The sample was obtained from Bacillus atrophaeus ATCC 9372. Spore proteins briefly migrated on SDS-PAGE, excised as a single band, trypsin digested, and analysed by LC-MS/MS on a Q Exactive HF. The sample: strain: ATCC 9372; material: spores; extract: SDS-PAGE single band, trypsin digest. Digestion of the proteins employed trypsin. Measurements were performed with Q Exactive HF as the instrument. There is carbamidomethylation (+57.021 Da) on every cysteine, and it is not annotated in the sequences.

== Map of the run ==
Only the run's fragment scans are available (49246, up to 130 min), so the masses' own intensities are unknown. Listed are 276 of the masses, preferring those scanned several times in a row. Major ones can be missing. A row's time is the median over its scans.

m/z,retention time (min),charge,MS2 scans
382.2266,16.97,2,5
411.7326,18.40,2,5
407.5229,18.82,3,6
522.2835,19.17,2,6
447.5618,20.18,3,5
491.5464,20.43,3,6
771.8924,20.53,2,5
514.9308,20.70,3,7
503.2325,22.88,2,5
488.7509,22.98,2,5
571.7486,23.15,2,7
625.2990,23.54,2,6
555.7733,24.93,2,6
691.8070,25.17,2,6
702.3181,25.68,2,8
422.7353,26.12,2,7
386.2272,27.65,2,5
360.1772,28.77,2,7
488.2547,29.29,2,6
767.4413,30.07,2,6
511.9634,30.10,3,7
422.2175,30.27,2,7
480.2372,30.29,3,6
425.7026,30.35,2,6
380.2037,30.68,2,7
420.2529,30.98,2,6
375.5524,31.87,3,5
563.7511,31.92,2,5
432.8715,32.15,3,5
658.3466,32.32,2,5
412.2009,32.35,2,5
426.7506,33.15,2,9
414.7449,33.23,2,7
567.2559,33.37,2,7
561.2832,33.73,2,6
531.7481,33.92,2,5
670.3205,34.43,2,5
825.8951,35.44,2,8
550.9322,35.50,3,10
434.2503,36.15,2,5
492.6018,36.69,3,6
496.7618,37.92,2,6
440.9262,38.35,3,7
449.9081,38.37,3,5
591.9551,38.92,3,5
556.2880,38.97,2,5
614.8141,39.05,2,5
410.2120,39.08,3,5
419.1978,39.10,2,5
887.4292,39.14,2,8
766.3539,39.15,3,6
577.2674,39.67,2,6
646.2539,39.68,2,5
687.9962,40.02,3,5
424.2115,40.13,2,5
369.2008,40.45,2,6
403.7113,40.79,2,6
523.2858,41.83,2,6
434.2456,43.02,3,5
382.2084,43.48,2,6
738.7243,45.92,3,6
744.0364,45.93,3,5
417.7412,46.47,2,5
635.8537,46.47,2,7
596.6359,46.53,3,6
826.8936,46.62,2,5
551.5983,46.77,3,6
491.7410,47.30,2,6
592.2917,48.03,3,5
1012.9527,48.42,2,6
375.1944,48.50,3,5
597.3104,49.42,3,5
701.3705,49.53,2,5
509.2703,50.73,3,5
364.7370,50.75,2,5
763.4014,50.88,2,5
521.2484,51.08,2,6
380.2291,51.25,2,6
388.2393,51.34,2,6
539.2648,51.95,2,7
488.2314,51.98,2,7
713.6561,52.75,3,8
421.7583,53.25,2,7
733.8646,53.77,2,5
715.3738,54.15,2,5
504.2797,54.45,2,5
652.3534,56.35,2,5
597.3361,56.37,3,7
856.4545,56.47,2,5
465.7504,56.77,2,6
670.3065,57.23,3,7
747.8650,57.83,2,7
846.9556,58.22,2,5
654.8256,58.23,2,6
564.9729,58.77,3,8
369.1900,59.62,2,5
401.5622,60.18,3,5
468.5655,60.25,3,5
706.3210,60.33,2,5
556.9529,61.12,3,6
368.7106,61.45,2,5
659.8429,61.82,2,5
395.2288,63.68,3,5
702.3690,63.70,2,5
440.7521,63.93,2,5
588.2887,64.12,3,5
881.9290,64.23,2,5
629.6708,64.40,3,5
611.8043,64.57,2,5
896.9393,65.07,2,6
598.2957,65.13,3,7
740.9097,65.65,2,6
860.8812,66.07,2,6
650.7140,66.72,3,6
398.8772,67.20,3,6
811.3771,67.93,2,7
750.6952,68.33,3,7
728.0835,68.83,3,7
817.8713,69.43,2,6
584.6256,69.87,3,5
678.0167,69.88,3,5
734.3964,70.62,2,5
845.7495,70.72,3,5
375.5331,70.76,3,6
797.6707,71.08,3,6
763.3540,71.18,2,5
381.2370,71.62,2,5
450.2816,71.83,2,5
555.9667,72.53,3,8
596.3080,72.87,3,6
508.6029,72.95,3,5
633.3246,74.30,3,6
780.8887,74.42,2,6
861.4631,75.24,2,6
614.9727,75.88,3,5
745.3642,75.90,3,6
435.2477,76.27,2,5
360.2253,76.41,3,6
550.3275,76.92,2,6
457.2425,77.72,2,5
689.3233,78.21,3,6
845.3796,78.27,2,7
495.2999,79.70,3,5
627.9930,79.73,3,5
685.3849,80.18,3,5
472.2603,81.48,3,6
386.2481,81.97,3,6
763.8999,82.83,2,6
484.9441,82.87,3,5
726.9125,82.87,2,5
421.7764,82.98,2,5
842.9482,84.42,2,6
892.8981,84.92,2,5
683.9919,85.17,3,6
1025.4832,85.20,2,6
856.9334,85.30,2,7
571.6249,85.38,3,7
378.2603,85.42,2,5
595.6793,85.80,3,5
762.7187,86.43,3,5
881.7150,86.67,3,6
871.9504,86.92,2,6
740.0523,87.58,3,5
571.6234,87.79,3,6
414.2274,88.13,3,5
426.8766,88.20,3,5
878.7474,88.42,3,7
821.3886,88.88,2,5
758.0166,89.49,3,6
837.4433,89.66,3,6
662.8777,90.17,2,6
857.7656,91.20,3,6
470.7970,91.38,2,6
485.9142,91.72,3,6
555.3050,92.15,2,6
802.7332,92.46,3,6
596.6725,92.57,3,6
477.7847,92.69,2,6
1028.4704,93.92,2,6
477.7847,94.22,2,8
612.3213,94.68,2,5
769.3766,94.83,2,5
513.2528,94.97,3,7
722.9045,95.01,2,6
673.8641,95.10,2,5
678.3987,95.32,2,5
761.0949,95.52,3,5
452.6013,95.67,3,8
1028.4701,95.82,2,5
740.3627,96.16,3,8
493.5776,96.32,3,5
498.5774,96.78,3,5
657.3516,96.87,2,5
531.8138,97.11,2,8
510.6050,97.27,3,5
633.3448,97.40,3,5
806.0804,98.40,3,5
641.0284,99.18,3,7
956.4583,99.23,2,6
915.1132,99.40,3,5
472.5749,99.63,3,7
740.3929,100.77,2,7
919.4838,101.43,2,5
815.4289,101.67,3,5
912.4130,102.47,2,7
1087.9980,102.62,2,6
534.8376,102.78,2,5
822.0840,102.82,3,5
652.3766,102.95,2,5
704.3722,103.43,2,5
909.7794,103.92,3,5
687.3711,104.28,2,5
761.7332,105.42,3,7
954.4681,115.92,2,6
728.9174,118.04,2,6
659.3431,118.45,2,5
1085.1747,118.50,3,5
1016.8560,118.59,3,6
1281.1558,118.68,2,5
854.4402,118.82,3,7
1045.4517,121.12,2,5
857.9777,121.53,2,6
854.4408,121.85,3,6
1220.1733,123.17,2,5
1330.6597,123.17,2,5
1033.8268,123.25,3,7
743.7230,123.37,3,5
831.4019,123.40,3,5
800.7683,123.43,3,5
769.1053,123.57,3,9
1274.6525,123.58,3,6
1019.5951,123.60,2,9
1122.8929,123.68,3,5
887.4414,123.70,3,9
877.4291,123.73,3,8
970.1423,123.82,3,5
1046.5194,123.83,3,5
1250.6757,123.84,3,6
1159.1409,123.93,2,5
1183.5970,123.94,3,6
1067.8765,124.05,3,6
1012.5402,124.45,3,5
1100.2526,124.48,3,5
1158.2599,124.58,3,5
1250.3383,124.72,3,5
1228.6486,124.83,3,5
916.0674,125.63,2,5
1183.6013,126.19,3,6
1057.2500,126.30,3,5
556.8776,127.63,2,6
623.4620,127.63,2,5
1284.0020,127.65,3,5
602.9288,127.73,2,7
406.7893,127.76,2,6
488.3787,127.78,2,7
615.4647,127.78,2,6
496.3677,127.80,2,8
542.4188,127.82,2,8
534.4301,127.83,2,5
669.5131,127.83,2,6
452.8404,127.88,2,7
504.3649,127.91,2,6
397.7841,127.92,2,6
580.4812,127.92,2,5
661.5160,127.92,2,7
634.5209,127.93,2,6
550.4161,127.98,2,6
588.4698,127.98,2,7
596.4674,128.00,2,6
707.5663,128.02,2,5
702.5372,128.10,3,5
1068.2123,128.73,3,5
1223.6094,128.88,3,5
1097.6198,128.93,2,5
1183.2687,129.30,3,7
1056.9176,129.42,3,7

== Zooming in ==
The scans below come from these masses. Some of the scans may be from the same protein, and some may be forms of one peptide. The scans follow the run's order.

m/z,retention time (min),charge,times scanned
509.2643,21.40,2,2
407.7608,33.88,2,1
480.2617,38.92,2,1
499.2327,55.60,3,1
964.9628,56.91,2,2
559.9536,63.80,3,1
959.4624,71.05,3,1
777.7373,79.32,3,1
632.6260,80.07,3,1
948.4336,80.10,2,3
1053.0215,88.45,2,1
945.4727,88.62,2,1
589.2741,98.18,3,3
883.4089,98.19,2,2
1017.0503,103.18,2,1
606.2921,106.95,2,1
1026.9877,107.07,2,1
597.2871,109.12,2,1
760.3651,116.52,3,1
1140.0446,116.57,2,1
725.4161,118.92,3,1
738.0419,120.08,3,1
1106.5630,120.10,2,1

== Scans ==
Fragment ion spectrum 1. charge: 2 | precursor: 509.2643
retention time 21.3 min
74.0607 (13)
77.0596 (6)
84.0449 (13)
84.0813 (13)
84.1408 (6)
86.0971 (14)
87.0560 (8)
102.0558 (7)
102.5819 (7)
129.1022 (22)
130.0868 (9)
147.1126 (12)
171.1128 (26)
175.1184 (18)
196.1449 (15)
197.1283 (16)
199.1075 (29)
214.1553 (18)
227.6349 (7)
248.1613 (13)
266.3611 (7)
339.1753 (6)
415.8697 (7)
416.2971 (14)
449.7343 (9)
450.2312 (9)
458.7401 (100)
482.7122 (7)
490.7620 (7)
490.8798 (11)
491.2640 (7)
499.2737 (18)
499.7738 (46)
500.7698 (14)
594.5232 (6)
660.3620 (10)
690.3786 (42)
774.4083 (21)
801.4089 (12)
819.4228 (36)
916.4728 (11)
Candidate sequences:
  TPEGNGTLTK (confidence 99%)
Protein: Spermatogenesis-associated protein 20-like TRX domain-containing protein (BATR1942_18470, A0ABM5M3A2)
Peak labels:
| m/z | ion |
|---|---|
| 74.06 | a(1) |
| 84.04 | imm(E-H2O) |
| 84.08 | imm(K-NH3) |
| 86.10 | imm(L/I) |
| 87.06 | imm(N) |
| 102.06 | imm(E) |
| 129.10 | y(1)-H2O |
| 130.09 | y(1)-NH3 |
| 147.11 | y(1) |
| 171.11 | a(2) |
| 199.11 | b(2) |
| 248.16 | y(2) |
| 449.73 | y(9)-H2O++ |
| 450.23 | y(9)-NH3++ |
| 458.74 | y(9)++ |
| 690.38 | y(7) |
| 801.41 | y(8)-H2O |
| 819.42 | y(8) |
| 916.47 | y(9) |

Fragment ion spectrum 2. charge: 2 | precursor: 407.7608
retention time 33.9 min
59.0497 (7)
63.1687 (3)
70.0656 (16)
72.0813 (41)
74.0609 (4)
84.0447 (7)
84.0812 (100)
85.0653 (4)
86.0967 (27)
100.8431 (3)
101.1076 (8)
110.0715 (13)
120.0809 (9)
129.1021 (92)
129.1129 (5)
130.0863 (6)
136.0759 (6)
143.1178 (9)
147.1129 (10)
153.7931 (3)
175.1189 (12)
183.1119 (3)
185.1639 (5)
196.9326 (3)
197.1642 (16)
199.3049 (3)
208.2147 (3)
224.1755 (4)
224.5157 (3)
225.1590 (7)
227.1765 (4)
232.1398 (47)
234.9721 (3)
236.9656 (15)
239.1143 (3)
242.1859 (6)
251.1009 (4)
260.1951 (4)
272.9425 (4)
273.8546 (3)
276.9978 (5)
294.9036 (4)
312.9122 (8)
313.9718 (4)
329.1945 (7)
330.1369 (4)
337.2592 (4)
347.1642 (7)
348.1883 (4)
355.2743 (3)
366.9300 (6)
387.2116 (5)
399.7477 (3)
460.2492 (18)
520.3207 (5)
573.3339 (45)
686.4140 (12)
Candidate sequences:
  KLIIDGR (confidence 99%)
Protein: Spermatogenesis-associated protein 20-like TRX domain-containing protein (BATR1942_18470, A0ABM5M3A2)
Peak labels:
| m/z | ion |
|---|---|
| 84.08 | imm(K-NH3) |
| 86.10 | imm(L/I) |
| 101.11 | a(1) |
| 129.11 | imm(R) |
| 175.12 | y(1) |
| 224.18 | b(2)-H2O |
| 225.16 | b(2)-NH3 |
| 232.14 | y(2) |
| 242.19 | b(2) |
| 330.14 | y(3)-NH3 |
| 337.26 | b(3)-H2O |
| 347.16 | y(3) |
| 355.27 | b(3) |
| 460.25 | y(4) |
| 573.33 | y(5) |
| 686.41 | y(6) |

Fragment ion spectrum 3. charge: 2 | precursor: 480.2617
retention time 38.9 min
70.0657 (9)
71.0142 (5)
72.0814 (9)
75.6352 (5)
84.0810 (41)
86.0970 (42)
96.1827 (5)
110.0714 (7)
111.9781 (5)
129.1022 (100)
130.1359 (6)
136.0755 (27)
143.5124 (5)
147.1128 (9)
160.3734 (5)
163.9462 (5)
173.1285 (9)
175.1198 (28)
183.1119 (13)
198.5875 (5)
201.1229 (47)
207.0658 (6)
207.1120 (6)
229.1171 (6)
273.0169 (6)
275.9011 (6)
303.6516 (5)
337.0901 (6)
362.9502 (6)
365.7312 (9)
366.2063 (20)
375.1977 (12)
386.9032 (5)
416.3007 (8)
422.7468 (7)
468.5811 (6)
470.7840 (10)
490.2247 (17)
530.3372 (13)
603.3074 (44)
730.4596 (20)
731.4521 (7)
Candidate sequences:
  DLKIDAER (confidence 99%)
Protein: DUF421 domain-containing protein (BATR1942_04205, A0ABM5LVA9)
Peak labels:
| m/z | ion |
|---|---|
| 84.08 | imm(K-NH3) |
| 86.10 | imm(L/I) |
| 175.12 | y(1) |
| 201.12 | a(2) |
| 229.12 | b(2) |
| 366.21 | y(6)++ |
| 375.20 | y(3) |
| 422.75 | y(7)++ |
| 490.22 | y(4) |
| 603.31 | y(5) |

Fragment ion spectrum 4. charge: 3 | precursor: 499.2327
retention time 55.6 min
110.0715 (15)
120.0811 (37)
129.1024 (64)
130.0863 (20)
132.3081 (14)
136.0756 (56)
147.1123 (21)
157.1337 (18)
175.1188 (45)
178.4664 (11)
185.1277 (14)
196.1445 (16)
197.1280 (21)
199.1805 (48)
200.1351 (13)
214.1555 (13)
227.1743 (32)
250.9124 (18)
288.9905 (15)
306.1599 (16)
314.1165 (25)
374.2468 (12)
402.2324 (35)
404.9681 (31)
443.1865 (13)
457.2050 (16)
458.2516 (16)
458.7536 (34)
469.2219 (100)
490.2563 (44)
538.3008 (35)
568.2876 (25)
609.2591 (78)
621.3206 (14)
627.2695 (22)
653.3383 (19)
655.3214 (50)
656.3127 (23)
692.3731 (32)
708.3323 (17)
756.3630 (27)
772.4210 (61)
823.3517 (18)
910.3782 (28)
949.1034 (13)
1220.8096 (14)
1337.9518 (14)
Candidate sequences:
  EERPDVDSVYMR (confidence 99%)
Protein: Spermatogenesis-associated protein 20-like TRX domain-containing protein (BATR1942_18470, A0ABM5M3A2)
Peak labels:
| m/z | ion |
|---|---|
| 136.08 | imm(Y) |
| 175.12 | y(1) |
| 306.16 | y(2) |
| 469.22 | y(3) |
| 568.29 | y(4) |
| 609.26 | b(5)-H2O |
| 627.27 | b(5) |
| 655.32 | y(5) |
| 708.33 | b(6)-H2O |
| 823.35 | b(7)-H2O |
| 910.38 | b(8)-H2O |

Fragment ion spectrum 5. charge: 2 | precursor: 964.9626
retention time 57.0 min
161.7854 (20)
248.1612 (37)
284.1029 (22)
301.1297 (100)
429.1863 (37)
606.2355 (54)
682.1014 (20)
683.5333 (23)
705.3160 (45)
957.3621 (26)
Candidate sequences:
  YHQYTGQENALYNVTK (confidence 60%)
Protein: Spermatogenesis-associated protein 20-like TRX domain-containing protein (BATR1942_18470, A0ABM5M3A2), if the peptide is right
Peak labels:
| m/z | ion |
|---|---|
| 248.16 | y(2) |
| 301.13 | b(2) |
| 429.19 | b(3) |

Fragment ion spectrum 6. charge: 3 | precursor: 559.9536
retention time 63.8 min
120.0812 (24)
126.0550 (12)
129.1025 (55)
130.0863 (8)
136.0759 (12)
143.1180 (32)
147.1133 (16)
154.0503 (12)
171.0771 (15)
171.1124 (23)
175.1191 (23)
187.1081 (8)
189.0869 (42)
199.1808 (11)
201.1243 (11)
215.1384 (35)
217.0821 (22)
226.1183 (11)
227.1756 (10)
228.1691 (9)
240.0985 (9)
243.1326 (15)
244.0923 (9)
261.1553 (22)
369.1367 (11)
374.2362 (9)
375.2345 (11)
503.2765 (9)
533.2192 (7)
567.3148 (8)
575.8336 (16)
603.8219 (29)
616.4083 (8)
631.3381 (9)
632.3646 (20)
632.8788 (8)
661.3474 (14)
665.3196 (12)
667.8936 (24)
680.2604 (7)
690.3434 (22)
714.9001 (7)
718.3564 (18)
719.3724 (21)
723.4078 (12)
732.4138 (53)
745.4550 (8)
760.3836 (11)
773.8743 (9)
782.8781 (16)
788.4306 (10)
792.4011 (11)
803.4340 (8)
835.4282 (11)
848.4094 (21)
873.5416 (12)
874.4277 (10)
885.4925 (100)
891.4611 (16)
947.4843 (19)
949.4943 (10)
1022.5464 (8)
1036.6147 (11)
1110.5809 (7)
Candidate sequences:
  VKAEFDLNEQEINK with an M+1 precursor (confidence 90%)
Protein: Spermatogenesis-associated protein 20-like TRX domain-containing protein (BATR1942_18470, A0ABM5M3A2)
Peak labels:
| m/z | ion |
|---|---|
| 120.08 | imm(F) |
| 129.10 | y(1)-H2O |
| 130.09 | y(1)-NH3 |
| 147.11 | y(1) |
| 228.17 | b(2) |
| 261.16 | y(2) |
| 374.24 | y(3) |
| 503.28 | y(4) |
| 631.34 | y(5) |
| 690.34 | b(6) |
| 760.38 | y(6) |
| 803.43 | b(7) |
| 874.43 | y(7) |

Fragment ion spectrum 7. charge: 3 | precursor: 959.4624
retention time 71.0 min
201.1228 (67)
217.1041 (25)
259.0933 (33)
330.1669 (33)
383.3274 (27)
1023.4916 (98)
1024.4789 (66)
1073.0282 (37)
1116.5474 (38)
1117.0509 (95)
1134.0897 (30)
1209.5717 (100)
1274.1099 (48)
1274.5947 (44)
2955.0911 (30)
Candidate sequences:
  SLEEGESVSFDVEQGQRGPQASNVQKA (confidence 60%)
Protein: Cold shock protein (BATR1942_09545, A0ABN3ZBJ8), if the peptide is right
Peak labels:
| m/z | ion |
|---|---|
| 201.12 | b(2) |
| 259.09 | int(EE) |
| 330.17 | b(3) |
| 1023.49 | y(19)++ |
| 1073.03 | y(20)++ |
| 1116.55 | y(21)++ |
| 1117.05 | y(21)++ isotope |
| 1209.57 | y(23)++ |
| 1274.11 | y(24)++ |

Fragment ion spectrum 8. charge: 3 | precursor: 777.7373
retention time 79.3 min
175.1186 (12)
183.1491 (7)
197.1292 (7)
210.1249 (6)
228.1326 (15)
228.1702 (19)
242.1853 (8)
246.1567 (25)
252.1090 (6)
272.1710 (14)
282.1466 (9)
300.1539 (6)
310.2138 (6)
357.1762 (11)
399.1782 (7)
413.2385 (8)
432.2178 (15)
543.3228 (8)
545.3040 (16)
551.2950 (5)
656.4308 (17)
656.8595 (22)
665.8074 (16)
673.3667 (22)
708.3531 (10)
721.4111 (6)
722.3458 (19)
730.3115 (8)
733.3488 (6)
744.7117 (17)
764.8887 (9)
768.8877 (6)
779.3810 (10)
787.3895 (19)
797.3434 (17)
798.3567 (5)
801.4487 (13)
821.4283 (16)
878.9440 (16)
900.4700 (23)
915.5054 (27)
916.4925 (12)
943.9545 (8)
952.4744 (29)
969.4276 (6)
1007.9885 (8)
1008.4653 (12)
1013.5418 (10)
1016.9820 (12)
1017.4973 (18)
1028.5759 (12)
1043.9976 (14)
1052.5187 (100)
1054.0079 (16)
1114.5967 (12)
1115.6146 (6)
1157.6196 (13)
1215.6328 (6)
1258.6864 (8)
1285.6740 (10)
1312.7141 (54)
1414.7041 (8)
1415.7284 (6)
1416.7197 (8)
Candidate sequences:
  VKAEFDLNEQEINKQLGEAR (confidence 99%)
Protein: Spermatogenesis-associated protein 20-like TRX domain-containing protein (BATR1942_18470, A0ABM5M3A2)
Peak labels:
| m/z | ion |
|---|---|
| 175.12 | y(1) |
| 228.13 | int(LN) |
| 228.17 | b(2) |
| 246.16 | y(2) |
| 282.15 | int(LGE-H2O) |
| 300.15 | int(LGE) |
| 357.18 | int(LNE) |
| 432.22 | y(4) |
| 545.30 | y(5) |
| 673.37 | y(6) |
| 744.71 | y(19)+++ |
| 764.89 | y(13)++ |
| 801.45 | y(7) |
| 821.43 | y(14)++ |
| 878.94 | y(15)++ |
| 915.51 | y(8) |
| 943.95 | y(16)-NH3++ |
| 952.47 | y(16)++ |
| 1007.99 | y(17)-H2O++ |
| 1016.98 | y(17)++ |
| 1028.58 | y(9) |
| 1044.00 | y(18)-NH3++ |
| 1052.52 | y(18)++ |
| 1157.62 | y(10) |
| 1285.67 | y(11) |
| 1414.70 | y(12) |
| 1416.72 | b(12) |

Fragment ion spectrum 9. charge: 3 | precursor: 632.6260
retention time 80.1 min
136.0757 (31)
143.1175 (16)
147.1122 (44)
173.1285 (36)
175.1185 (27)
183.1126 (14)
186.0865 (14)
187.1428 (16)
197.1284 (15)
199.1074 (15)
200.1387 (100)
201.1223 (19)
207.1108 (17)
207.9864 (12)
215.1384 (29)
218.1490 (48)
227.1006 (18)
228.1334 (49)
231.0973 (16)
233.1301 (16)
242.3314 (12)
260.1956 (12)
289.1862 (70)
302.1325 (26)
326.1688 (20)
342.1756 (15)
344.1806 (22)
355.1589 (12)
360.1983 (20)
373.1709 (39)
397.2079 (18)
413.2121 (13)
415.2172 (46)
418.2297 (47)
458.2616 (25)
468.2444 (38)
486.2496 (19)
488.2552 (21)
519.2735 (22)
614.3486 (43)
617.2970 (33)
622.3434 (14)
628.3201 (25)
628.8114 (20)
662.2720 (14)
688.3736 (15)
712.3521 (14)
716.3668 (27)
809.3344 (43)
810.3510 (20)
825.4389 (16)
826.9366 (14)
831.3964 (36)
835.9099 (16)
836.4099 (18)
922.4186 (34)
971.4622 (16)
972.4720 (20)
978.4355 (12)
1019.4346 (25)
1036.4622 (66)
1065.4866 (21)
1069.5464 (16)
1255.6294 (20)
Candidate sequences:
  SLEEGESVSFDVEQGQR (confidence 90%)
Protein: Cold shock protein (BATR1942_09545, A0ABN3ZBJ8)
Peak labels:
| m/z | ion |
|---|---|
| 173.13 | a(2) |
| 175.12 | y(1) |
| 183.11 | b(2)-H2O |
| 201.12 | b(2) |
| 360.20 | y(3) |
| 488.26 | y(4) |
| 617.30 | y(5) |
| 716.37 | y(6) |
| 831.40 | y(7) |
| 1065.49 | b(10) |

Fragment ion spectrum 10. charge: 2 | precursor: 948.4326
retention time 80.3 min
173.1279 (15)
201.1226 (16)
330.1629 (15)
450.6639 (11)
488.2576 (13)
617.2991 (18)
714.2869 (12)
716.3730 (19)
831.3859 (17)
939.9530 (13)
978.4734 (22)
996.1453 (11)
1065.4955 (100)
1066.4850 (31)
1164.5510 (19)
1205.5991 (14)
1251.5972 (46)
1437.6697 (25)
Same neutral mass as scan 9, at another charge and at about the same time. The peaks in common include that scan's b(2), y(4), y(5) and y(6).
Candidate sequences:
  SLEEGESVSFDVEQGQR (confidence 99%)
Protein: Cold shock protein (BATR1942_09545, A0ABN3ZBJ8)
Peak labels:
| m/z | ion |
|---|---|
| 173.13 | a(2) |
| 201.12 | b(2) |
| 330.16 | b(3) |
| 488.26 | y(4) |
| 617.30 | y(5) |
| 714.29 | b(7)-H2O |
| 716.37 | y(6) |
| 831.39 | b(8) |
| 978.47 | y(8) |
| 1065.50 | y(9) |
| 1164.55 | y(10) |
| 1251.60 | y(11) |
| 1437.67 | y(13) |

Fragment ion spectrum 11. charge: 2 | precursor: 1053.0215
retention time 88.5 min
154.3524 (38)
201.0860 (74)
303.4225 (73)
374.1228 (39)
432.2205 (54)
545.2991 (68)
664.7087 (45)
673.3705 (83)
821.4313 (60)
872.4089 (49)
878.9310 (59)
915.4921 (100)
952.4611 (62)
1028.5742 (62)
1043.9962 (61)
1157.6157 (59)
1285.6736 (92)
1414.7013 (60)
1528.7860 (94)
Candidate sequences:
  AEFDLNEQEINKQLGEAR with an M+1 precursor (confidence 99%)
Protein: Spermatogenesis-associated protein 20-like TRX domain-containing protein (BATR1942_18470, A0ABM5M3A2)
Peak labels:
| m/z | ion |
|---|---|
| 201.09 | b(2) |
| 432.22 | y(4) |
| 545.30 | y(5) |
| 673.37 | y(6) |
| 821.43 | y(14)++ |
| 878.93 | y(15)++ |
| 915.49 | y(8) |
| 952.46 | y(16)++ |
| 1028.57 | y(9) |
| 1044.00 | prec-NH3++ |
| 1157.62 | y(10) |
| 1285.67 | y(11) |
| 1414.70 | y(12) |
| 1528.79 | y(13) |

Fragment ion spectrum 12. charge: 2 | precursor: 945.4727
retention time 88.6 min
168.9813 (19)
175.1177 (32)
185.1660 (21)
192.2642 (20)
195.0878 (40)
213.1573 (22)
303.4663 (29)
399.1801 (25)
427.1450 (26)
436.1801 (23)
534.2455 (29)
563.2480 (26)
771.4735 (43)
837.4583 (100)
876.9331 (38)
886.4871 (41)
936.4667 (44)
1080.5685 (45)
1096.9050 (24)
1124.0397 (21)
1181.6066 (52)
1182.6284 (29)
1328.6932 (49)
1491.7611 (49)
Candidate sequences:
  HGGFYFTGHDAEALLVR (confidence 99%)
Protein: Spermatogenesis-associated protein 20-like TRX domain-containing protein (BATR1942_18470, A0ABM5M3A2)
Peak labels:
| m/z | ion |
|---|---|
| 175.12 | y(1) |
| 185.17 | int(LV-CO) |
| 195.09 | b(2) |
| 213.16 | int(LV) |
| 399.18 | b(4) |
| 771.47 | y(7) |
| 876.93 | y(16)++ |
| 886.49 | y(8) |
| 936.47 | prec-H2O++ |
| 1080.57 | y(10) |
| 1181.61 | y(11) |
| 1328.69 | y(12) |
| 1491.76 | y(13) |

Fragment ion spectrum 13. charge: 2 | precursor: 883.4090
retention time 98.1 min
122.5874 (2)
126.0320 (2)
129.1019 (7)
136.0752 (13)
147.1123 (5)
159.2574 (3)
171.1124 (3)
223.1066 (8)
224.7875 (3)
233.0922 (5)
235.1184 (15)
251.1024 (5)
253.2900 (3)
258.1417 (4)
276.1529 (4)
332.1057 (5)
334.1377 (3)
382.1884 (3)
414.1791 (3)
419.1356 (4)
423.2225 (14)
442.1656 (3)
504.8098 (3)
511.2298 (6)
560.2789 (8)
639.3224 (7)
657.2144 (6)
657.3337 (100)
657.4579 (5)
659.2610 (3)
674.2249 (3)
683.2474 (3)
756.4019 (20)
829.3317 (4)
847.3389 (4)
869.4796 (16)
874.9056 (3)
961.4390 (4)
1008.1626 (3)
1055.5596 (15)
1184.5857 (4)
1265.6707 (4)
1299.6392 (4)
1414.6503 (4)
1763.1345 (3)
Candidate sequences:
  YSTDDEWLVPHFEK (confidence 99%)
Protein: Spermatogenesis-associated protein 20-like TRX domain-containing protein (BATR1942_18470, A0ABM5M3A2)
Peak labels:
| m/z | ion |
|---|---|
| 129.10 | y(1)-H2O |
| 136.08 | imm(Y) |
| 147.11 | y(1) |
| 223.11 | a(2) |
| 233.09 | b(2)-H2O |
| 235.12 | int(PH) |
| 251.10 | b(2) |
| 258.14 | y(2)-H2O |
| 276.15 | y(2) |
| 332.11 | int(TDD) |
| 334.14 | b(3)-H2O |
| 382.19 | int(PHF) |
| 414.18 | int(HFE) |
| 423.22 | y(3) |
| 511.23 | int(PHFE) |
| 560.28 | y(4) |
| 639.32 | y(5)-H2O |
| 657.33 | y(5) |
| 756.40 | y(6) |
| 869.48 | y(7) |
| 874.91 | prec-NH3++ |
| 1055.56 | y(8) |
| 1299.64 | y(10) |
| 1414.65 | y(11) |

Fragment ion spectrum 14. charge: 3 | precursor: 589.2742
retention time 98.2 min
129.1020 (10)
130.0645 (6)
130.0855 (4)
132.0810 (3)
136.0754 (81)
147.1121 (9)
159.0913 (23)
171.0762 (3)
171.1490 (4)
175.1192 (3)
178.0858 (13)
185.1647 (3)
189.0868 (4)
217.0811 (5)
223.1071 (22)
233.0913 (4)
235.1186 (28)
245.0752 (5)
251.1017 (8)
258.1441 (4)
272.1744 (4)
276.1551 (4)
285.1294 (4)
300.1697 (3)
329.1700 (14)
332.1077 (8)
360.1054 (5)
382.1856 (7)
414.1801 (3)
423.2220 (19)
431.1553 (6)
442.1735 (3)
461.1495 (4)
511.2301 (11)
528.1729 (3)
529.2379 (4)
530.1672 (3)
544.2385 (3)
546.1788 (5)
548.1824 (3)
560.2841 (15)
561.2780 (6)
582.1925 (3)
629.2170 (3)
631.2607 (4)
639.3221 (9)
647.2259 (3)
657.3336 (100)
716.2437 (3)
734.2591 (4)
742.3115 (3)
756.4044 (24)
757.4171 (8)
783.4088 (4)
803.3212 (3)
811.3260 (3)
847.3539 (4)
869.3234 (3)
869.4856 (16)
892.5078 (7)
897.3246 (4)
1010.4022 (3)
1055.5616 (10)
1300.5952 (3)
Same neutral mass as scan 13, at another charge and at about the same time. Recurring here: that scan's y(1), y(2), y(3), y(4), y(5), y(6), y(7) and y(8).
Candidate sequences:
  YSTDDEWLVPHFEK (confidence 99%)
Protein: Spermatogenesis-associated protein 20-like TRX domain-containing protein (BATR1942_18470, A0ABM5M3A2)
Peak labels:
| m/z | ion |
|---|---|
| 129.10 | y(1)-H2O |
| 130.09 | y(1)-NH3 |
| 136.08 | imm(Y) |
| 147.11 | y(1) |
| 159.09 | imm(W) |
| 171.08 | int(ST-H2O) |
| 189.09 | int(ST) |
| 217.08 | int(TD) |
| 223.11 | a(2) |
| 233.09 | b(2)-H2O |
| 235.12 | int(PH) |
| 245.08 | int(DE) |
| 251.10 | b(2) |
| 258.14 | y(2)-H2O |
| 272.17 | int(WL-CO) |
| 276.16 | y(2) |
| 300.17 | int(WL) |
| 329.17 | y(5)++ |
| 332.11 | int(TDD) |
| 360.11 | int(DDE) |
| 382.19 | int(PHF) |
| 423.22 | y(3) |
| 431.16 | int(DEW) |
| 461.15 | int(TDDE) |
| 511.23 | int(PHFE) |
| 544.24 | int(DEWL) |
| 546.18 | int(DDEW) |
| 560.28 | y(4) |
| 639.32 | y(5)-H2O |
| 657.33 | y(5) |
| 756.40 | y(6) |
| 869.32 | a(7) |
| 869.49 | y(7) |
| 897.32 | b(7) |
| 1010.40 | b(8) |
| 1055.56 | y(8) |

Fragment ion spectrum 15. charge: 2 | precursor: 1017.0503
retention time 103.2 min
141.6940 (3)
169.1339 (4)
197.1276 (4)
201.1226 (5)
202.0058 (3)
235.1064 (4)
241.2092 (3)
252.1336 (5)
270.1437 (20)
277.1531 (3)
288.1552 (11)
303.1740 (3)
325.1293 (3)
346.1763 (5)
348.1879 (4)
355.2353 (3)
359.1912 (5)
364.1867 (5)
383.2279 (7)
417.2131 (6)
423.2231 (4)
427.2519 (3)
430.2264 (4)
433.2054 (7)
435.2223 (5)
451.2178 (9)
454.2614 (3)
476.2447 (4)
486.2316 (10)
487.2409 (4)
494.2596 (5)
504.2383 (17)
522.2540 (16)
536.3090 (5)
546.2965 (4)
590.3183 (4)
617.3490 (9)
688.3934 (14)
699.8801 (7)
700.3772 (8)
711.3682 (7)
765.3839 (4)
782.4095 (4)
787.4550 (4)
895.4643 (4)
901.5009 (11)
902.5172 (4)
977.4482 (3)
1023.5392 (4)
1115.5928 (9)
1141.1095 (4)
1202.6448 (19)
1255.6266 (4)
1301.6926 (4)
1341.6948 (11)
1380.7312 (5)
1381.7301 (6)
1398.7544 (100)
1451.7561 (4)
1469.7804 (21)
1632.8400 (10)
Candidate sequences:
  ISSLYAPVSVDNVALQTGAK (confidence 99%)
Protein: Na+ exporter (ABC permease) (BATR1942_02575, A0ABM5LUD2)
Peak labels:
| m/z | ion |
|---|---|
| 169.13 | int(PV-CO) |
| 197.13 | int(PV) |
| 201.12 | b(2) |
| 235.11 | int(YA) |
| 270.14 | b(3)-H2O |
| 277.15 | int(LY) |
| 288.16 | b(3) |
| 348.19 | int(LYA) |
| 359.19 | y(4)-NH3 |
| 383.23 | b(4)-H2O |
| 435.22 | int(SLYA) |
| 451.22 | int(SSLY) |
| 487.24 | y(5)-NH3 |
| 546.30 | b(5)-H2O |
| 617.35 | y(6) |
| 688.39 | y(7) |
| 699.88 | y(14)++ |
| 700.38 | y(14)++ isotope |
| 787.46 | y(8) |
| 901.50 | y(9) |
| 1115.59 | y(11) |
| 1202.64 | y(12) |
| 1301.69 | y(13) |
| 1380.73 | y(14)-H2O |
| 1381.73 | y(14)-NH3 |
| 1398.75 | y(14) |
| 1451.76 | y(15)-H2O |
| 1469.78 | y(15) |
| 1632.84 | y(16) |

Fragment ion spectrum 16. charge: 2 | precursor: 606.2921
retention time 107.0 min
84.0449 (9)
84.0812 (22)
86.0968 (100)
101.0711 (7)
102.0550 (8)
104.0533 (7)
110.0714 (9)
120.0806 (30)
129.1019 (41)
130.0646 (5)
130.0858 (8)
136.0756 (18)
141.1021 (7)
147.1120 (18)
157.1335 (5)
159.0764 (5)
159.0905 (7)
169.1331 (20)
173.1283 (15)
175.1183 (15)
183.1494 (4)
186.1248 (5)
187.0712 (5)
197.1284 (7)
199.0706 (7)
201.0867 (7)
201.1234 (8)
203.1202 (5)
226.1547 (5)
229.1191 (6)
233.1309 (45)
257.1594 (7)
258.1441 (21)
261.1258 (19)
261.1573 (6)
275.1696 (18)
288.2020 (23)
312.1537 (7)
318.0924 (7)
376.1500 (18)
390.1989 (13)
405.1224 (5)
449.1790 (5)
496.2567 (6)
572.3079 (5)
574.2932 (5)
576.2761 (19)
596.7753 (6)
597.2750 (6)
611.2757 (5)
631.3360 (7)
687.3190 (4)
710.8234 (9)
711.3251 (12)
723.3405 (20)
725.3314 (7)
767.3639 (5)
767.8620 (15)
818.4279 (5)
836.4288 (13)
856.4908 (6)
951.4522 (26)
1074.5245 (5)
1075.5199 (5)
Candidate sequences:
  M(+15.99)LDLFWDQK (confidence 99%)
Protein: Spermatogenesis-associated protein 20-like TRX domain-containing protein (BATR1942_18470, A0ABM5M3A2)
Peak labels:
| m/z | ion |
|---|---|
| 84.04 | imm(Q-NH3) |
| 84.08 | imm(K-NH3) |
| 86.10 | imm(L/I) |
| 101.07 | imm(Q) |
| 104.05 | imm(M) |
| 120.08 | imm(F) |
| 129.10 | y(1)-H2O |
| 130.09 | y(1)-NH3 |
| 147.11 | y(1) |
| 159.09 | imm(W) |
| 197.13 | b(2)-CH4SO |
| 201.12 | int(LD-CO) |
| 229.12 | int(LD) |
| 233.13 | a(2) |
| 257.16 | y(2)-H2O |
| 258.14 | y(2)-NH3 |
| 261.13 | b(2) |
| 261.16 | int(LF) |
| 275.17 | y(2) |
| 312.15 | b(3)-CH4SO |
| 376.15 | b(3) |
| 390.20 | y(3) |
| 449.18 | int(FWD) |
| 572.31 | b(5)-CH4SO |
| 574.29 | prec-CH4SO++ |
| 576.28 | y(4) |
| 597.28 | prec-H2O++ |
| 723.34 | y(5) |
| 818.43 | y(6)-H2O |
| 836.43 | y(6) |
| 951.45 | y(7) |

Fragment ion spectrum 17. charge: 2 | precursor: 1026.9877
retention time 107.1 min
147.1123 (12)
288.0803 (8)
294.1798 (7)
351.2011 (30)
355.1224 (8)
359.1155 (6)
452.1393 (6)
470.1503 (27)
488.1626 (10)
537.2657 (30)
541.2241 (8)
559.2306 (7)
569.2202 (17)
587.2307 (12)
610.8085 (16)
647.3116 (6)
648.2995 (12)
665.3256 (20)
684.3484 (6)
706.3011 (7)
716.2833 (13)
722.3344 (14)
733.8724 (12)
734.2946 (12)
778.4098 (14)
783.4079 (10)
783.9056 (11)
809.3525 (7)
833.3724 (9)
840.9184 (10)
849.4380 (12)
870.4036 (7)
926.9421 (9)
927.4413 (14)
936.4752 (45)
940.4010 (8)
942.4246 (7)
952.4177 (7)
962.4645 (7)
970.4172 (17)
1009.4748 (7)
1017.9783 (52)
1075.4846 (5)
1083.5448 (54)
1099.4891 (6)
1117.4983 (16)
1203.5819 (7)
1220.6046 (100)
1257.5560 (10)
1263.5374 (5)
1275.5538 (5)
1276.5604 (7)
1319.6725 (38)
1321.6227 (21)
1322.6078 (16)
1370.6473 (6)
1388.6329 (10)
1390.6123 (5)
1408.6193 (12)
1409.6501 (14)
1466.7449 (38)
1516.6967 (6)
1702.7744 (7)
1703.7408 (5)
Candidate sequences:
  EAGDDVFVHFSAIQGEGFK (confidence 99%)
Protein: Cold shock protein (BATR1942_09545, A0ABN3ZBJ8)
Peak labels:
| m/z | ion |
|---|---|
| 147.11 | y(1) |
| 288.08 | int(GDD) |
| 294.18 | y(2) |
| 351.20 | y(3) |
| 355.12 | b(4)-H2O |
| 470.15 | b(5)-H2O |
| 488.16 | b(5) |
| 537.27 | y(5) |
| 559.23 | a(6) |
| 569.22 | b(6)-H2O |
| 587.23 | b(6) |
| 610.81 | y(11)++ |
| 647.31 | y(6)-H2O |
| 648.30 | y(6)-NH3 |
| 665.33 | y(6) |
| 706.30 | a(7) |
| 716.28 | b(7)-H2O |
| 733.87 | y(13)++ |
| 734.29 | b(7) |
| 778.41 | y(7) |
| 783.41 | y(14)++ |
| 783.91 | y(14)++ isotope |
| 833.37 | b(8) |
| 840.92 | y(15)++ |
| 849.44 | y(8) |
| 926.94 | y(17)++ |
| 927.44 | y(17)++ isotope |
| 936.48 | y(9) |
| 942.42 | a(9) |
| 952.42 | b(9)-H2O |
| 962.46 | y(18)++ |
| 970.42 | b(9) |
| 1017.98 | prec-H2O++ |
| 1083.54 | y(10) |
| 1099.49 | b(10)-H2O |
| 1117.50 | b(10) |
| 1203.58 | y(11)-NH3 |
| 1220.60 | y(11) |
| 1257.56 | b(12)-H2O |
| 1275.55 | b(12) |
| 1276.56 | b(12) isotope |
| 1319.67 | y(12) |
| 1370.65 | b(13)-H2O |
| 1388.63 | b(13) |
| 1466.74 | y(13) |
| 1516.70 | b(14) |
| 1702.77 | b(16) |

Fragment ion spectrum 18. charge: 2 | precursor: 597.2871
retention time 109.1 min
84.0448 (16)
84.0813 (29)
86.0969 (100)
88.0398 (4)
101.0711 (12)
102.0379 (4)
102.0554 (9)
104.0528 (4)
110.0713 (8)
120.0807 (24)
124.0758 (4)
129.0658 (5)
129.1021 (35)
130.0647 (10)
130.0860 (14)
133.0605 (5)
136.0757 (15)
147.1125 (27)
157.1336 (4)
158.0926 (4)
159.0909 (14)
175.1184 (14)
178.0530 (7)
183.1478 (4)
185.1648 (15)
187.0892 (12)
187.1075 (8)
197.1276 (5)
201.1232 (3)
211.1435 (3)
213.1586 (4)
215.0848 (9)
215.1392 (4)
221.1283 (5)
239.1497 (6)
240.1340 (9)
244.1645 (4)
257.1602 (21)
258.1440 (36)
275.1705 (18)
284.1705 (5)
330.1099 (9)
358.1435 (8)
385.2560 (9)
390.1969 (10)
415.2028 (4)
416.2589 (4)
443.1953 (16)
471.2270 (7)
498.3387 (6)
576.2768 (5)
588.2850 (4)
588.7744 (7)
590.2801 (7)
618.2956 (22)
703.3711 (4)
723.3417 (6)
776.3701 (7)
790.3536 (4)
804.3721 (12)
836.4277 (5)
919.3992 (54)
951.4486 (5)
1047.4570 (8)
Relative to scan 16, the neutral mass is about 18.01 Da lighter. The peaks in common include scan 16's y(1), y(2), y(3), y(4), y(5) and y(6). Shifted by that mass: that scan's b(3) to 358.14.
Candidate sequences:
  M(+15.99)LD(-18.01)LFWDQK (confidence 65%)
Protein: Spermatogenesis-associated protein 20-like TRX domain-containing protein (BATR1942_18470, A0ABM5M3A2), if the peptide is right
Peak labels:
| m/z | ion |
|---|---|
| 84.04 | imm(Q-NH3) |
| 84.08 | imm(K-NH3) |
| 86.10 | imm(L/I) |
| 88.04 | imm(D) |
| 101.07 | imm(Q) |
| 104.05 | imm(M) |
| 120.08 | imm(F) |
| 129.10 | y(1)-H2O |
| 130.09 | y(1)-NH3 |
| 147.11 | y(1) |
| 159.09 | imm(W) |
| 197.13 | b(2)-CH4SO |
| 257.16 | y(2)-H2O |
| 258.14 | y(2)-NH3 |
| 275.17 | y(2) |
| 358.14 | b(3) |
| 390.20 | y(3) |
| 471.23 | b(4) |
| 576.28 | y(4) |
| 588.29 | prec-H2O++ |
| 588.77 | prec-NH3++ |
| 618.30 | b(5) |
| 723.34 | y(5) |
| 804.37 | b(6) |
| 836.43 | y(6) |
| 919.40 | b(7) |
| 1047.46 | b(8) |

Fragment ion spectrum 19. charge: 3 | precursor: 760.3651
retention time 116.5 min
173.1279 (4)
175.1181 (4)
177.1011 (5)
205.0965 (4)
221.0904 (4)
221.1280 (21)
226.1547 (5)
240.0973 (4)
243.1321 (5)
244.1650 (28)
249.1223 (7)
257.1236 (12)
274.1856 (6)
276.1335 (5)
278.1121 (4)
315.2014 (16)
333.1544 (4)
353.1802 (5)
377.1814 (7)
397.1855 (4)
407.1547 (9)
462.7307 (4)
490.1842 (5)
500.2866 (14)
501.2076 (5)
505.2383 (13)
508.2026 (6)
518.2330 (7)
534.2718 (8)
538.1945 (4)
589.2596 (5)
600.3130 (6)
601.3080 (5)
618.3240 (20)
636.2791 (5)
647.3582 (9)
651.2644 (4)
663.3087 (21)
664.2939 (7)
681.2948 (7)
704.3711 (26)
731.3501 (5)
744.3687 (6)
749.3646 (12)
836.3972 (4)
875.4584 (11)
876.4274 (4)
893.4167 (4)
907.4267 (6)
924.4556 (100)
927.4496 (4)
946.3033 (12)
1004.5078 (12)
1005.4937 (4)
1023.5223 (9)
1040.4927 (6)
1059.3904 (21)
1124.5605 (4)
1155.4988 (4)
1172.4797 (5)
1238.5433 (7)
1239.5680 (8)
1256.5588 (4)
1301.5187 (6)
Candidate sequences:
  TFQQLMSGFDTVYGGFGQAPK (confidence 99%)
Protein: Spermatogenesis-associated protein 20-like TRX domain-containing protein (BATR1942_18470, A0ABM5M3A2)
Peak labels:
| m/z | ion |
|---|---|
| 177.10 | int(GF-CO) |
| 205.10 | int(GF) |
| 221.09 | int(YG) |
| 221.13 | a(2) |
| 226.15 | y(2)-H2O |
| 244.17 | y(2) |
| 249.12 | b(2) |
| 257.12 | int(QQ) |
| 276.13 | int(FQ) |
| 278.11 | int(YGG) |
| 315.20 | y(3) |
| 333.15 | int(FGQ) |
| 377.18 | b(3) |
| 407.15 | int(SGFD) |
| 462.73 | y(9)++ |
| 500.29 | y(5) |
| 505.24 | b(4) |
| 600.31 | b(5)-H2O |
| 618.32 | b(5) |
| 704.37 | y(7) |
| 731.35 | b(6)-H2O |
| 744.37 | y(8)-NH3 |
| 749.36 | b(6) |
| 836.40 | b(7) |
| 893.42 | b(8) |
| 907.43 | y(9)-NH3 |
| 924.46 | y(9) |
| 1023.52 | y(10) |
| 1040.49 | b(9) |
| 1124.56 | y(11) |
| 1238.54 | b(11)-H2O |
| 1256.56 | b(11) |

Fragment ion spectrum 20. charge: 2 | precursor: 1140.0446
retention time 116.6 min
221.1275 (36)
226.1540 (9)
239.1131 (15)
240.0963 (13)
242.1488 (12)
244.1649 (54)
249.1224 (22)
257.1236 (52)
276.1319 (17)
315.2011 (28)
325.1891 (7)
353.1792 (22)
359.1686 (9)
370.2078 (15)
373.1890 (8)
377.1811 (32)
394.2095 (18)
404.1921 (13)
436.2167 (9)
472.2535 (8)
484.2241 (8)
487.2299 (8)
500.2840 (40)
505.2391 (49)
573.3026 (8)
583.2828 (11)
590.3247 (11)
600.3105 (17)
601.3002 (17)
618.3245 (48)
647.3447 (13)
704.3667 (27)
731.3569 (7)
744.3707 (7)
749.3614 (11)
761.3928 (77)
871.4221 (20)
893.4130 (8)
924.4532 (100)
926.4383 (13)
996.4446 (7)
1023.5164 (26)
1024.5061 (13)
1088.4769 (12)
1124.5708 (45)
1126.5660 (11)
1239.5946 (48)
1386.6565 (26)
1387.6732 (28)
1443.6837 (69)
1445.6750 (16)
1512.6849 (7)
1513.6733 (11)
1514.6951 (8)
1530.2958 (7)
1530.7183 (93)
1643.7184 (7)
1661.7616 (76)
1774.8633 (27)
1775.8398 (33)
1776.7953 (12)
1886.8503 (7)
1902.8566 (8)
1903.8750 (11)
The same neutral mass as scan 19, at another charge and at about the same time. Shared peaks include scan 19's b(8), y(2), y(3), y(5), y(7), y(9), y(10) and y(11).
Candidate sequences:
  TFQQLMSGFDTVYGGFGQAPK (confidence 99%)
Protein: Spermatogenesis-associated protein 20-like TRX domain-containing protein (BATR1942_18470, A0ABM5M3A2)
Peak labels:
| m/z | ion |
|---|---|
| 221.13 | a(2) |
| 226.15 | y(2)-H2O |
| 242.15 | int(QL) |
| 244.16 | y(2) |
| 249.12 | b(2) |
| 257.12 | int(QQ) |
| 276.13 | int(FQ) |
| 315.20 | y(3) |
| 359.17 | b(3)-H2O |
| 370.21 | int(QQL) |
| 373.19 | int(QLM) |
| 377.18 | b(3) |
| 404.19 | int(FQQ) |
| 487.23 | b(4)-H2O |
| 500.28 | y(5) |
| 505.24 | b(4) |
| 590.32 | a(5) |
| 600.31 | b(5)-H2O |
| 601.30 | b(5)-NH3 |
| 618.32 | b(5) |
| 647.34 | y(6) |
| 704.37 | y(7) |
| 731.36 | b(6)-H2O |
| 744.37 | y(8)-NH3 |
| 749.36 | b(6) |
| 761.39 | y(8) |
| 893.41 | b(8) |
| 924.45 | y(9) |
| 1023.52 | y(10) |
| 1124.57 | y(11) |
| 1239.59 | y(12) |
| 1386.66 | y(13) |
| 1443.68 | y(14) |
| 1530.72 | y(15) |
| 1661.76 | y(16) |

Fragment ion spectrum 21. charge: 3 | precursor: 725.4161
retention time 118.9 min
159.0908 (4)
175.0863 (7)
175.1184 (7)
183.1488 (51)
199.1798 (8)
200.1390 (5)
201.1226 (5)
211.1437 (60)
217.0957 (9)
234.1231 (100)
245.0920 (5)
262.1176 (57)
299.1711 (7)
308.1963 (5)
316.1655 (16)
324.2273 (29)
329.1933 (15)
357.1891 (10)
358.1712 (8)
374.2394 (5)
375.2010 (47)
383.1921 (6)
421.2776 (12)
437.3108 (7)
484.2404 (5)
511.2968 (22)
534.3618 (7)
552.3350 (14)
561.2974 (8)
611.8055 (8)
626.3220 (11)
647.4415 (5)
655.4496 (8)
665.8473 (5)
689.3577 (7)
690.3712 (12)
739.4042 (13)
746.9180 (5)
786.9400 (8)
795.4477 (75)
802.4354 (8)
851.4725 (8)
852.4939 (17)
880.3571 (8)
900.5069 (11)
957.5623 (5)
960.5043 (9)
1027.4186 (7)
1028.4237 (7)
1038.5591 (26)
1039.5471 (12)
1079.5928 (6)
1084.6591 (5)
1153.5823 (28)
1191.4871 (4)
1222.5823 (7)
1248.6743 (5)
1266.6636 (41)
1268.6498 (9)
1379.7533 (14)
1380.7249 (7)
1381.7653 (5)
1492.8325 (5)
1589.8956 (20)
Candidate sequences:
  NFIPIPLILDGEILDHNLK (confidence 90%)
Protein: DUF421 domain-containing protein (BATR1942_04205, A0ABM5LVA9)
Peak labels:
| m/z | ion |
|---|---|
| 183.15 | int(IP-CO) |
| 211.14 | int(IP) |
| 234.12 | a(2) |
| 245.09 | b(2)-NH3 |
| 262.12 | b(2) |
| 308.20 | int(PIP) |
| 324.23 | int(IPI) |
| 357.19 | b(3)-H2O |
| 358.17 | b(3)-NH3 |
| 374.24 | y(3) |
| 375.20 | b(3) |
| 421.28 | int(IPIP) |
| 437.31 | int(IPLI) |
| 511.30 | y(4) |
| 534.36 | int(PIPLI) |
| 552.34 | int(PLILD) |
| 626.32 | y(5) |
| 690.37 | y(12)++ |
| 739.40 | y(6) |
| 746.92 | y(13)++ |
| 786.94 | y(14)-NH3++ |
| 795.45 | y(14)++ |
| 852.49 | y(7) |
| 900.51 | y(16)++ |
| 1038.56 | y(9) |
| 1153.58 | y(10) |
| 1248.67 | y(11)-H2O |
| 1266.66 | y(11) |
| 1379.75 | y(12) |
| 1492.83 | y(13) |
| 1589.90 | y(14) |

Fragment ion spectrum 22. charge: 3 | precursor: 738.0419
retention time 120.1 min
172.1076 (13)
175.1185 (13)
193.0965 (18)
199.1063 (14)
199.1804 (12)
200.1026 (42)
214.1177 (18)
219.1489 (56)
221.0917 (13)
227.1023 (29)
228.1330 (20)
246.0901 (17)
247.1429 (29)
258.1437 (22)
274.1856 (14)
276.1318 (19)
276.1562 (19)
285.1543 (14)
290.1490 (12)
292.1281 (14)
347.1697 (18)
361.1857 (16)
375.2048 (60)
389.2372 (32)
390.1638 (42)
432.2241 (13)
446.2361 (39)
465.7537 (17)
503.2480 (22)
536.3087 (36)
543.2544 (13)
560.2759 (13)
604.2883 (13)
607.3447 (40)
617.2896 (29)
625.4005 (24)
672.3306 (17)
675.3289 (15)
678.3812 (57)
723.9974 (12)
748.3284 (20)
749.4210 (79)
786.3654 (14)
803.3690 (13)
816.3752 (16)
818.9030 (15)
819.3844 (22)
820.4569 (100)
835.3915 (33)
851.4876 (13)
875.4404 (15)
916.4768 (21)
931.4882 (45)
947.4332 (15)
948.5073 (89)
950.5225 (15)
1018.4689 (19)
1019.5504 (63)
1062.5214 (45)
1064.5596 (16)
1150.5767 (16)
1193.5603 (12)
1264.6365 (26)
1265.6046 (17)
Candidate sequences:
  VFQAPEYLNMAQAAAAFIEK (confidence 99%)
Protein: Spermatogenesis-associated protein 20-like TRX domain-containing protein (BATR1942_18470, A0ABM5M3A2)
Peak labels:
| m/z | ion |
|---|---|
| 172.11 | int(QA-CO) |
| 199.11 | int(PE-CO) |
| 200.10 | int(QA) |
| 214.12 | int(AAA) |
| 219.15 | a(2) |
| 227.10 | int(PE) |
| 228.13 | int(LN) |
| 246.09 | int(NM) |
| 247.14 | b(2) |
| 258.14 | y(2)-H2O |
| 276.13 | int(FQ) |
| 276.16 | y(2) |
| 285.15 | int(AAAA) |
| 290.15 | int(AAF) |
| 347.17 | int(FQA) |
| 361.19 | int(AAAF) |
| 375.20 | b(3) |
| 389.24 | y(3) |
| 390.16 | int(PEY) |
| 446.24 | b(4) |
| 465.75 | y(9)-H2O++ |
| 503.25 | int(PEYL) |
| 536.31 | y(4) |
| 607.34 | y(5) |
| 617.29 | int(PEYLN) |
| 672.33 | b(6) |
| 678.38 | y(6) |
| 748.33 | int(PEYLNM) |
| 749.42 | y(7) |
| 820.46 | y(8) |
| 835.39 | b(7) |
| 875.44 | y(16)-NH3++ |
| 931.49 | y(9)-NH3 |
| 948.51 | y(9) |
| 1019.55 | y(10) |
| 1062.52 | b(9) |
| 1150.58 | y(11) |
| 1193.56 | b(10) |
| 1264.64 | y(12) |

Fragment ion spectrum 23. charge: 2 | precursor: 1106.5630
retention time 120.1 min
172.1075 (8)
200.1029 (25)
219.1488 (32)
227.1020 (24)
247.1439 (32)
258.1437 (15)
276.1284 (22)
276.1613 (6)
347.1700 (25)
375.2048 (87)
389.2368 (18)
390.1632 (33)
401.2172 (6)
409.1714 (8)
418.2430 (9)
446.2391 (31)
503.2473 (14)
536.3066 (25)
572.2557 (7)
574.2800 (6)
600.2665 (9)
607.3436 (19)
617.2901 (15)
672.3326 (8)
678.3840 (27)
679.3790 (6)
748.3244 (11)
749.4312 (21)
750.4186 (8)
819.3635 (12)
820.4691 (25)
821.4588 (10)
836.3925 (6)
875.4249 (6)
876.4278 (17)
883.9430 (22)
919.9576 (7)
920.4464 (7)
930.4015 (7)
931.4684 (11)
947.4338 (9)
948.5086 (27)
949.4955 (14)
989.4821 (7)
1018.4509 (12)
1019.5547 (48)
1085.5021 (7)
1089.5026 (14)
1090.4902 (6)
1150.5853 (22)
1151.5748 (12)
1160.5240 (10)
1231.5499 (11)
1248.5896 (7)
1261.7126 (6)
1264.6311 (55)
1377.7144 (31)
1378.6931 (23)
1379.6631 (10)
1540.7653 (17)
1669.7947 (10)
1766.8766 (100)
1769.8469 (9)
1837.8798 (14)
The same neutral mass as scan 22, in a different charge state and at about the same time. Shared peaks include that scan's y(5), y(6), y(7), y(8), y(9), y(10), y(11) and y(12).
Candidate sequences:
  VFQAPEYLNMAQAAAAFIEK (confidence 99%)
Protein: Spermatogenesis-associated protein 20-like TRX domain-containing protein (BATR1942_18470, A0ABM5M3A2)
Peak labels:
| m/z | ion |
|---|---|
| 172.11 | int(QA-CO) |
| 200.10 | int(QA) |
| 219.15 | a(2) |
| 227.10 | int(PE) |
| 247.14 | b(2) |
| 258.14 | y(2)-H2O |
| 347.17 | int(FQA) |
| 375.20 | b(3) |
| 389.24 | y(3) |
| 390.16 | int(PEY) |
| 418.24 | a(4) |
| 446.24 | b(4) |
| 503.25 | int(PEYL) |
| 536.31 | y(4) |
| 607.34 | y(5) |
| 617.29 | int(PEYLN) |
| 672.33 | b(6) |
| 678.38 | y(6) |
| 749.43 | y(7) |
| 820.47 | y(8) |
| 875.42 | y(16)-NH3++ |
| 883.94 | y(16)++ |
| 931.47 | b(8)-NH3 |
| 948.51 | y(9) |
| 1019.55 | y(10) |
| 1150.59 | y(11) |
| 1264.63 | y(12) |
| 1377.71 | y(13) |
| 1540.77 | y(14) |
| 1669.79 | y(15) |
| 1766.88 | y(16) |
| 1837.88 | y(17) |

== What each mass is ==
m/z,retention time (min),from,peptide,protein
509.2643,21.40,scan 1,TPEGNGTLTK,Spermatogenesis-associated protein 20-like TRX domain-containing protein (A0ABM5M3A2)
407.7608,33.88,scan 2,KLIIDGR,Spermatogenesis-associated protein 20-like TRX domain-containing protein (A0ABM5M3A2)
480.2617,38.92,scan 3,DLKIDAER,DUF421 domain-containing protein (A0ABM5LVA9)
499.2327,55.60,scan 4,EERPDVDSVYMR,Spermatogenesis-associated protein 20-like TRX domain-containing protein (A0ABM5M3A2)
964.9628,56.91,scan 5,YHQYTGQENALYNVTK (uncertain),"Spermatogenesis-associated protein 20-like TRX domain-containing protein (A0ABM5M3A2), if the peptide is right"
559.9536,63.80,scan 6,VKAEFDLNEQEINK with an M+1 precursor,Spermatogenesis-associated protein 20-like TRX domain-containing protein (A0ABM5M3A2)
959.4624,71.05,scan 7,SLEEGESVSFDVEQGQRGPQASNVQKA (uncertain),"Cold shock protein (A0ABN3ZBJ8), if the peptide is right"
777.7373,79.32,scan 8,VKAEFDLNEQEINKQLGEAR,Spermatogenesis-associated protein 20-like TRX domain-containing protein (A0ABM5M3A2)
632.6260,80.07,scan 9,SLEEGESVSFDVEQGQR,Cold shock protein (A0ABN3ZBJ8)
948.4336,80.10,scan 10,SLEEGESVSFDVEQGQR,Cold shock protein (A0ABN3ZBJ8)
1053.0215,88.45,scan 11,AEFDLNEQEINKQLGEAR with an M+1 precursor,Spermatogenesis-associated protein 20-like TRX domain-containing protein (A0ABM5M3A2)
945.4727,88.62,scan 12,HGGFYFTGHDAEALLVR,Spermatogenesis-associated protein 20-like TRX domain-containing protein (A0ABM5M3A2)
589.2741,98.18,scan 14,YSTDDEWLVPHFEK,Spermatogenesis-associated protein 20-like TRX domain-containing protein (A0ABM5M3A2)
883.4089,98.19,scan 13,YSTDDEWLVPHFEK,Spermatogenesis-associated protein 20-like TRX domain-containing protein (A0ABM5M3A2)
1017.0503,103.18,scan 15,ISSLYAPVSVDNVALQTGAK,Na+ exporter (ABC permease) (A0ABM5LUD2)
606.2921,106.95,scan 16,M(+15.99)LDLFWDQK,Spermatogenesis-associated protein 20-like TRX domain-containing protein (A0ABM5M3A2)
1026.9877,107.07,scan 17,EAGDDVFVHFSAIQGEGFK,Cold shock protein (A0ABN3ZBJ8)
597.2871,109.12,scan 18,M(+15.99)LD(-18.01)LFWDQK (uncertain),"Spermatogenesis-associated protein 20-like TRX domain-containing protein (A0ABM5M3A2), if the peptide is right"
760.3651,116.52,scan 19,TFQQLMSGFDTVYGGFGQAPK,Spermatogenesis-associated protein 20-like TRX domain-containing protein (A0ABM5M3A2)
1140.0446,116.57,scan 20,TFQQLMSGFDTVYGGFGQAPK,Spermatogenesis-associated protein 20-like TRX domain-containing protein (A0ABM5M3A2)
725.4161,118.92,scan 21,NFIPIPLILDGEILDHNLK,DUF421 domain-containing protein (A0ABM5LVA9)
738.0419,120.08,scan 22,VFQAPEYLNMAQAAAAFIEK,Spermatogenesis-associated protein 20-like TRX domain-containing protein (A0ABM5M3A2)
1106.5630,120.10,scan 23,VFQAPEYLNMAQAAAAFIEK,Spermatogenesis-associated protein 20-like TRX domain-containing protein (A0ABM5M3A2)

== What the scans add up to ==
- Scans 1, 2, 4, 6, 8, 11, 12, 13, 14, 16, 19, 20, 22 and 23: 11 peptides of Spermatogenesis-associated protein 20-like TRX domain-containing protein (BATR1942_18470, A0ABM5M3A2). These scans cover residues 87-98, 172-181, 187-207, 256-269, 378-397, 434-460 and 509-534 of its 687 residues. Scans 5 and 18 may belong here too.
- Scans 3 and 21: 2 peptides of DUF421 domain-containing protein (BATR1942_04205, A0ABM5LVA9). These scans cover residues 157-183 of its 244 residues.
- Scans 9, 10 and 17: 2 peptides of Cold shock protein (BATR1942_09545, A0ABN3ZBJ8). These scans cover residues 21-56 of its 66 residues. Scan 7 may belong here too.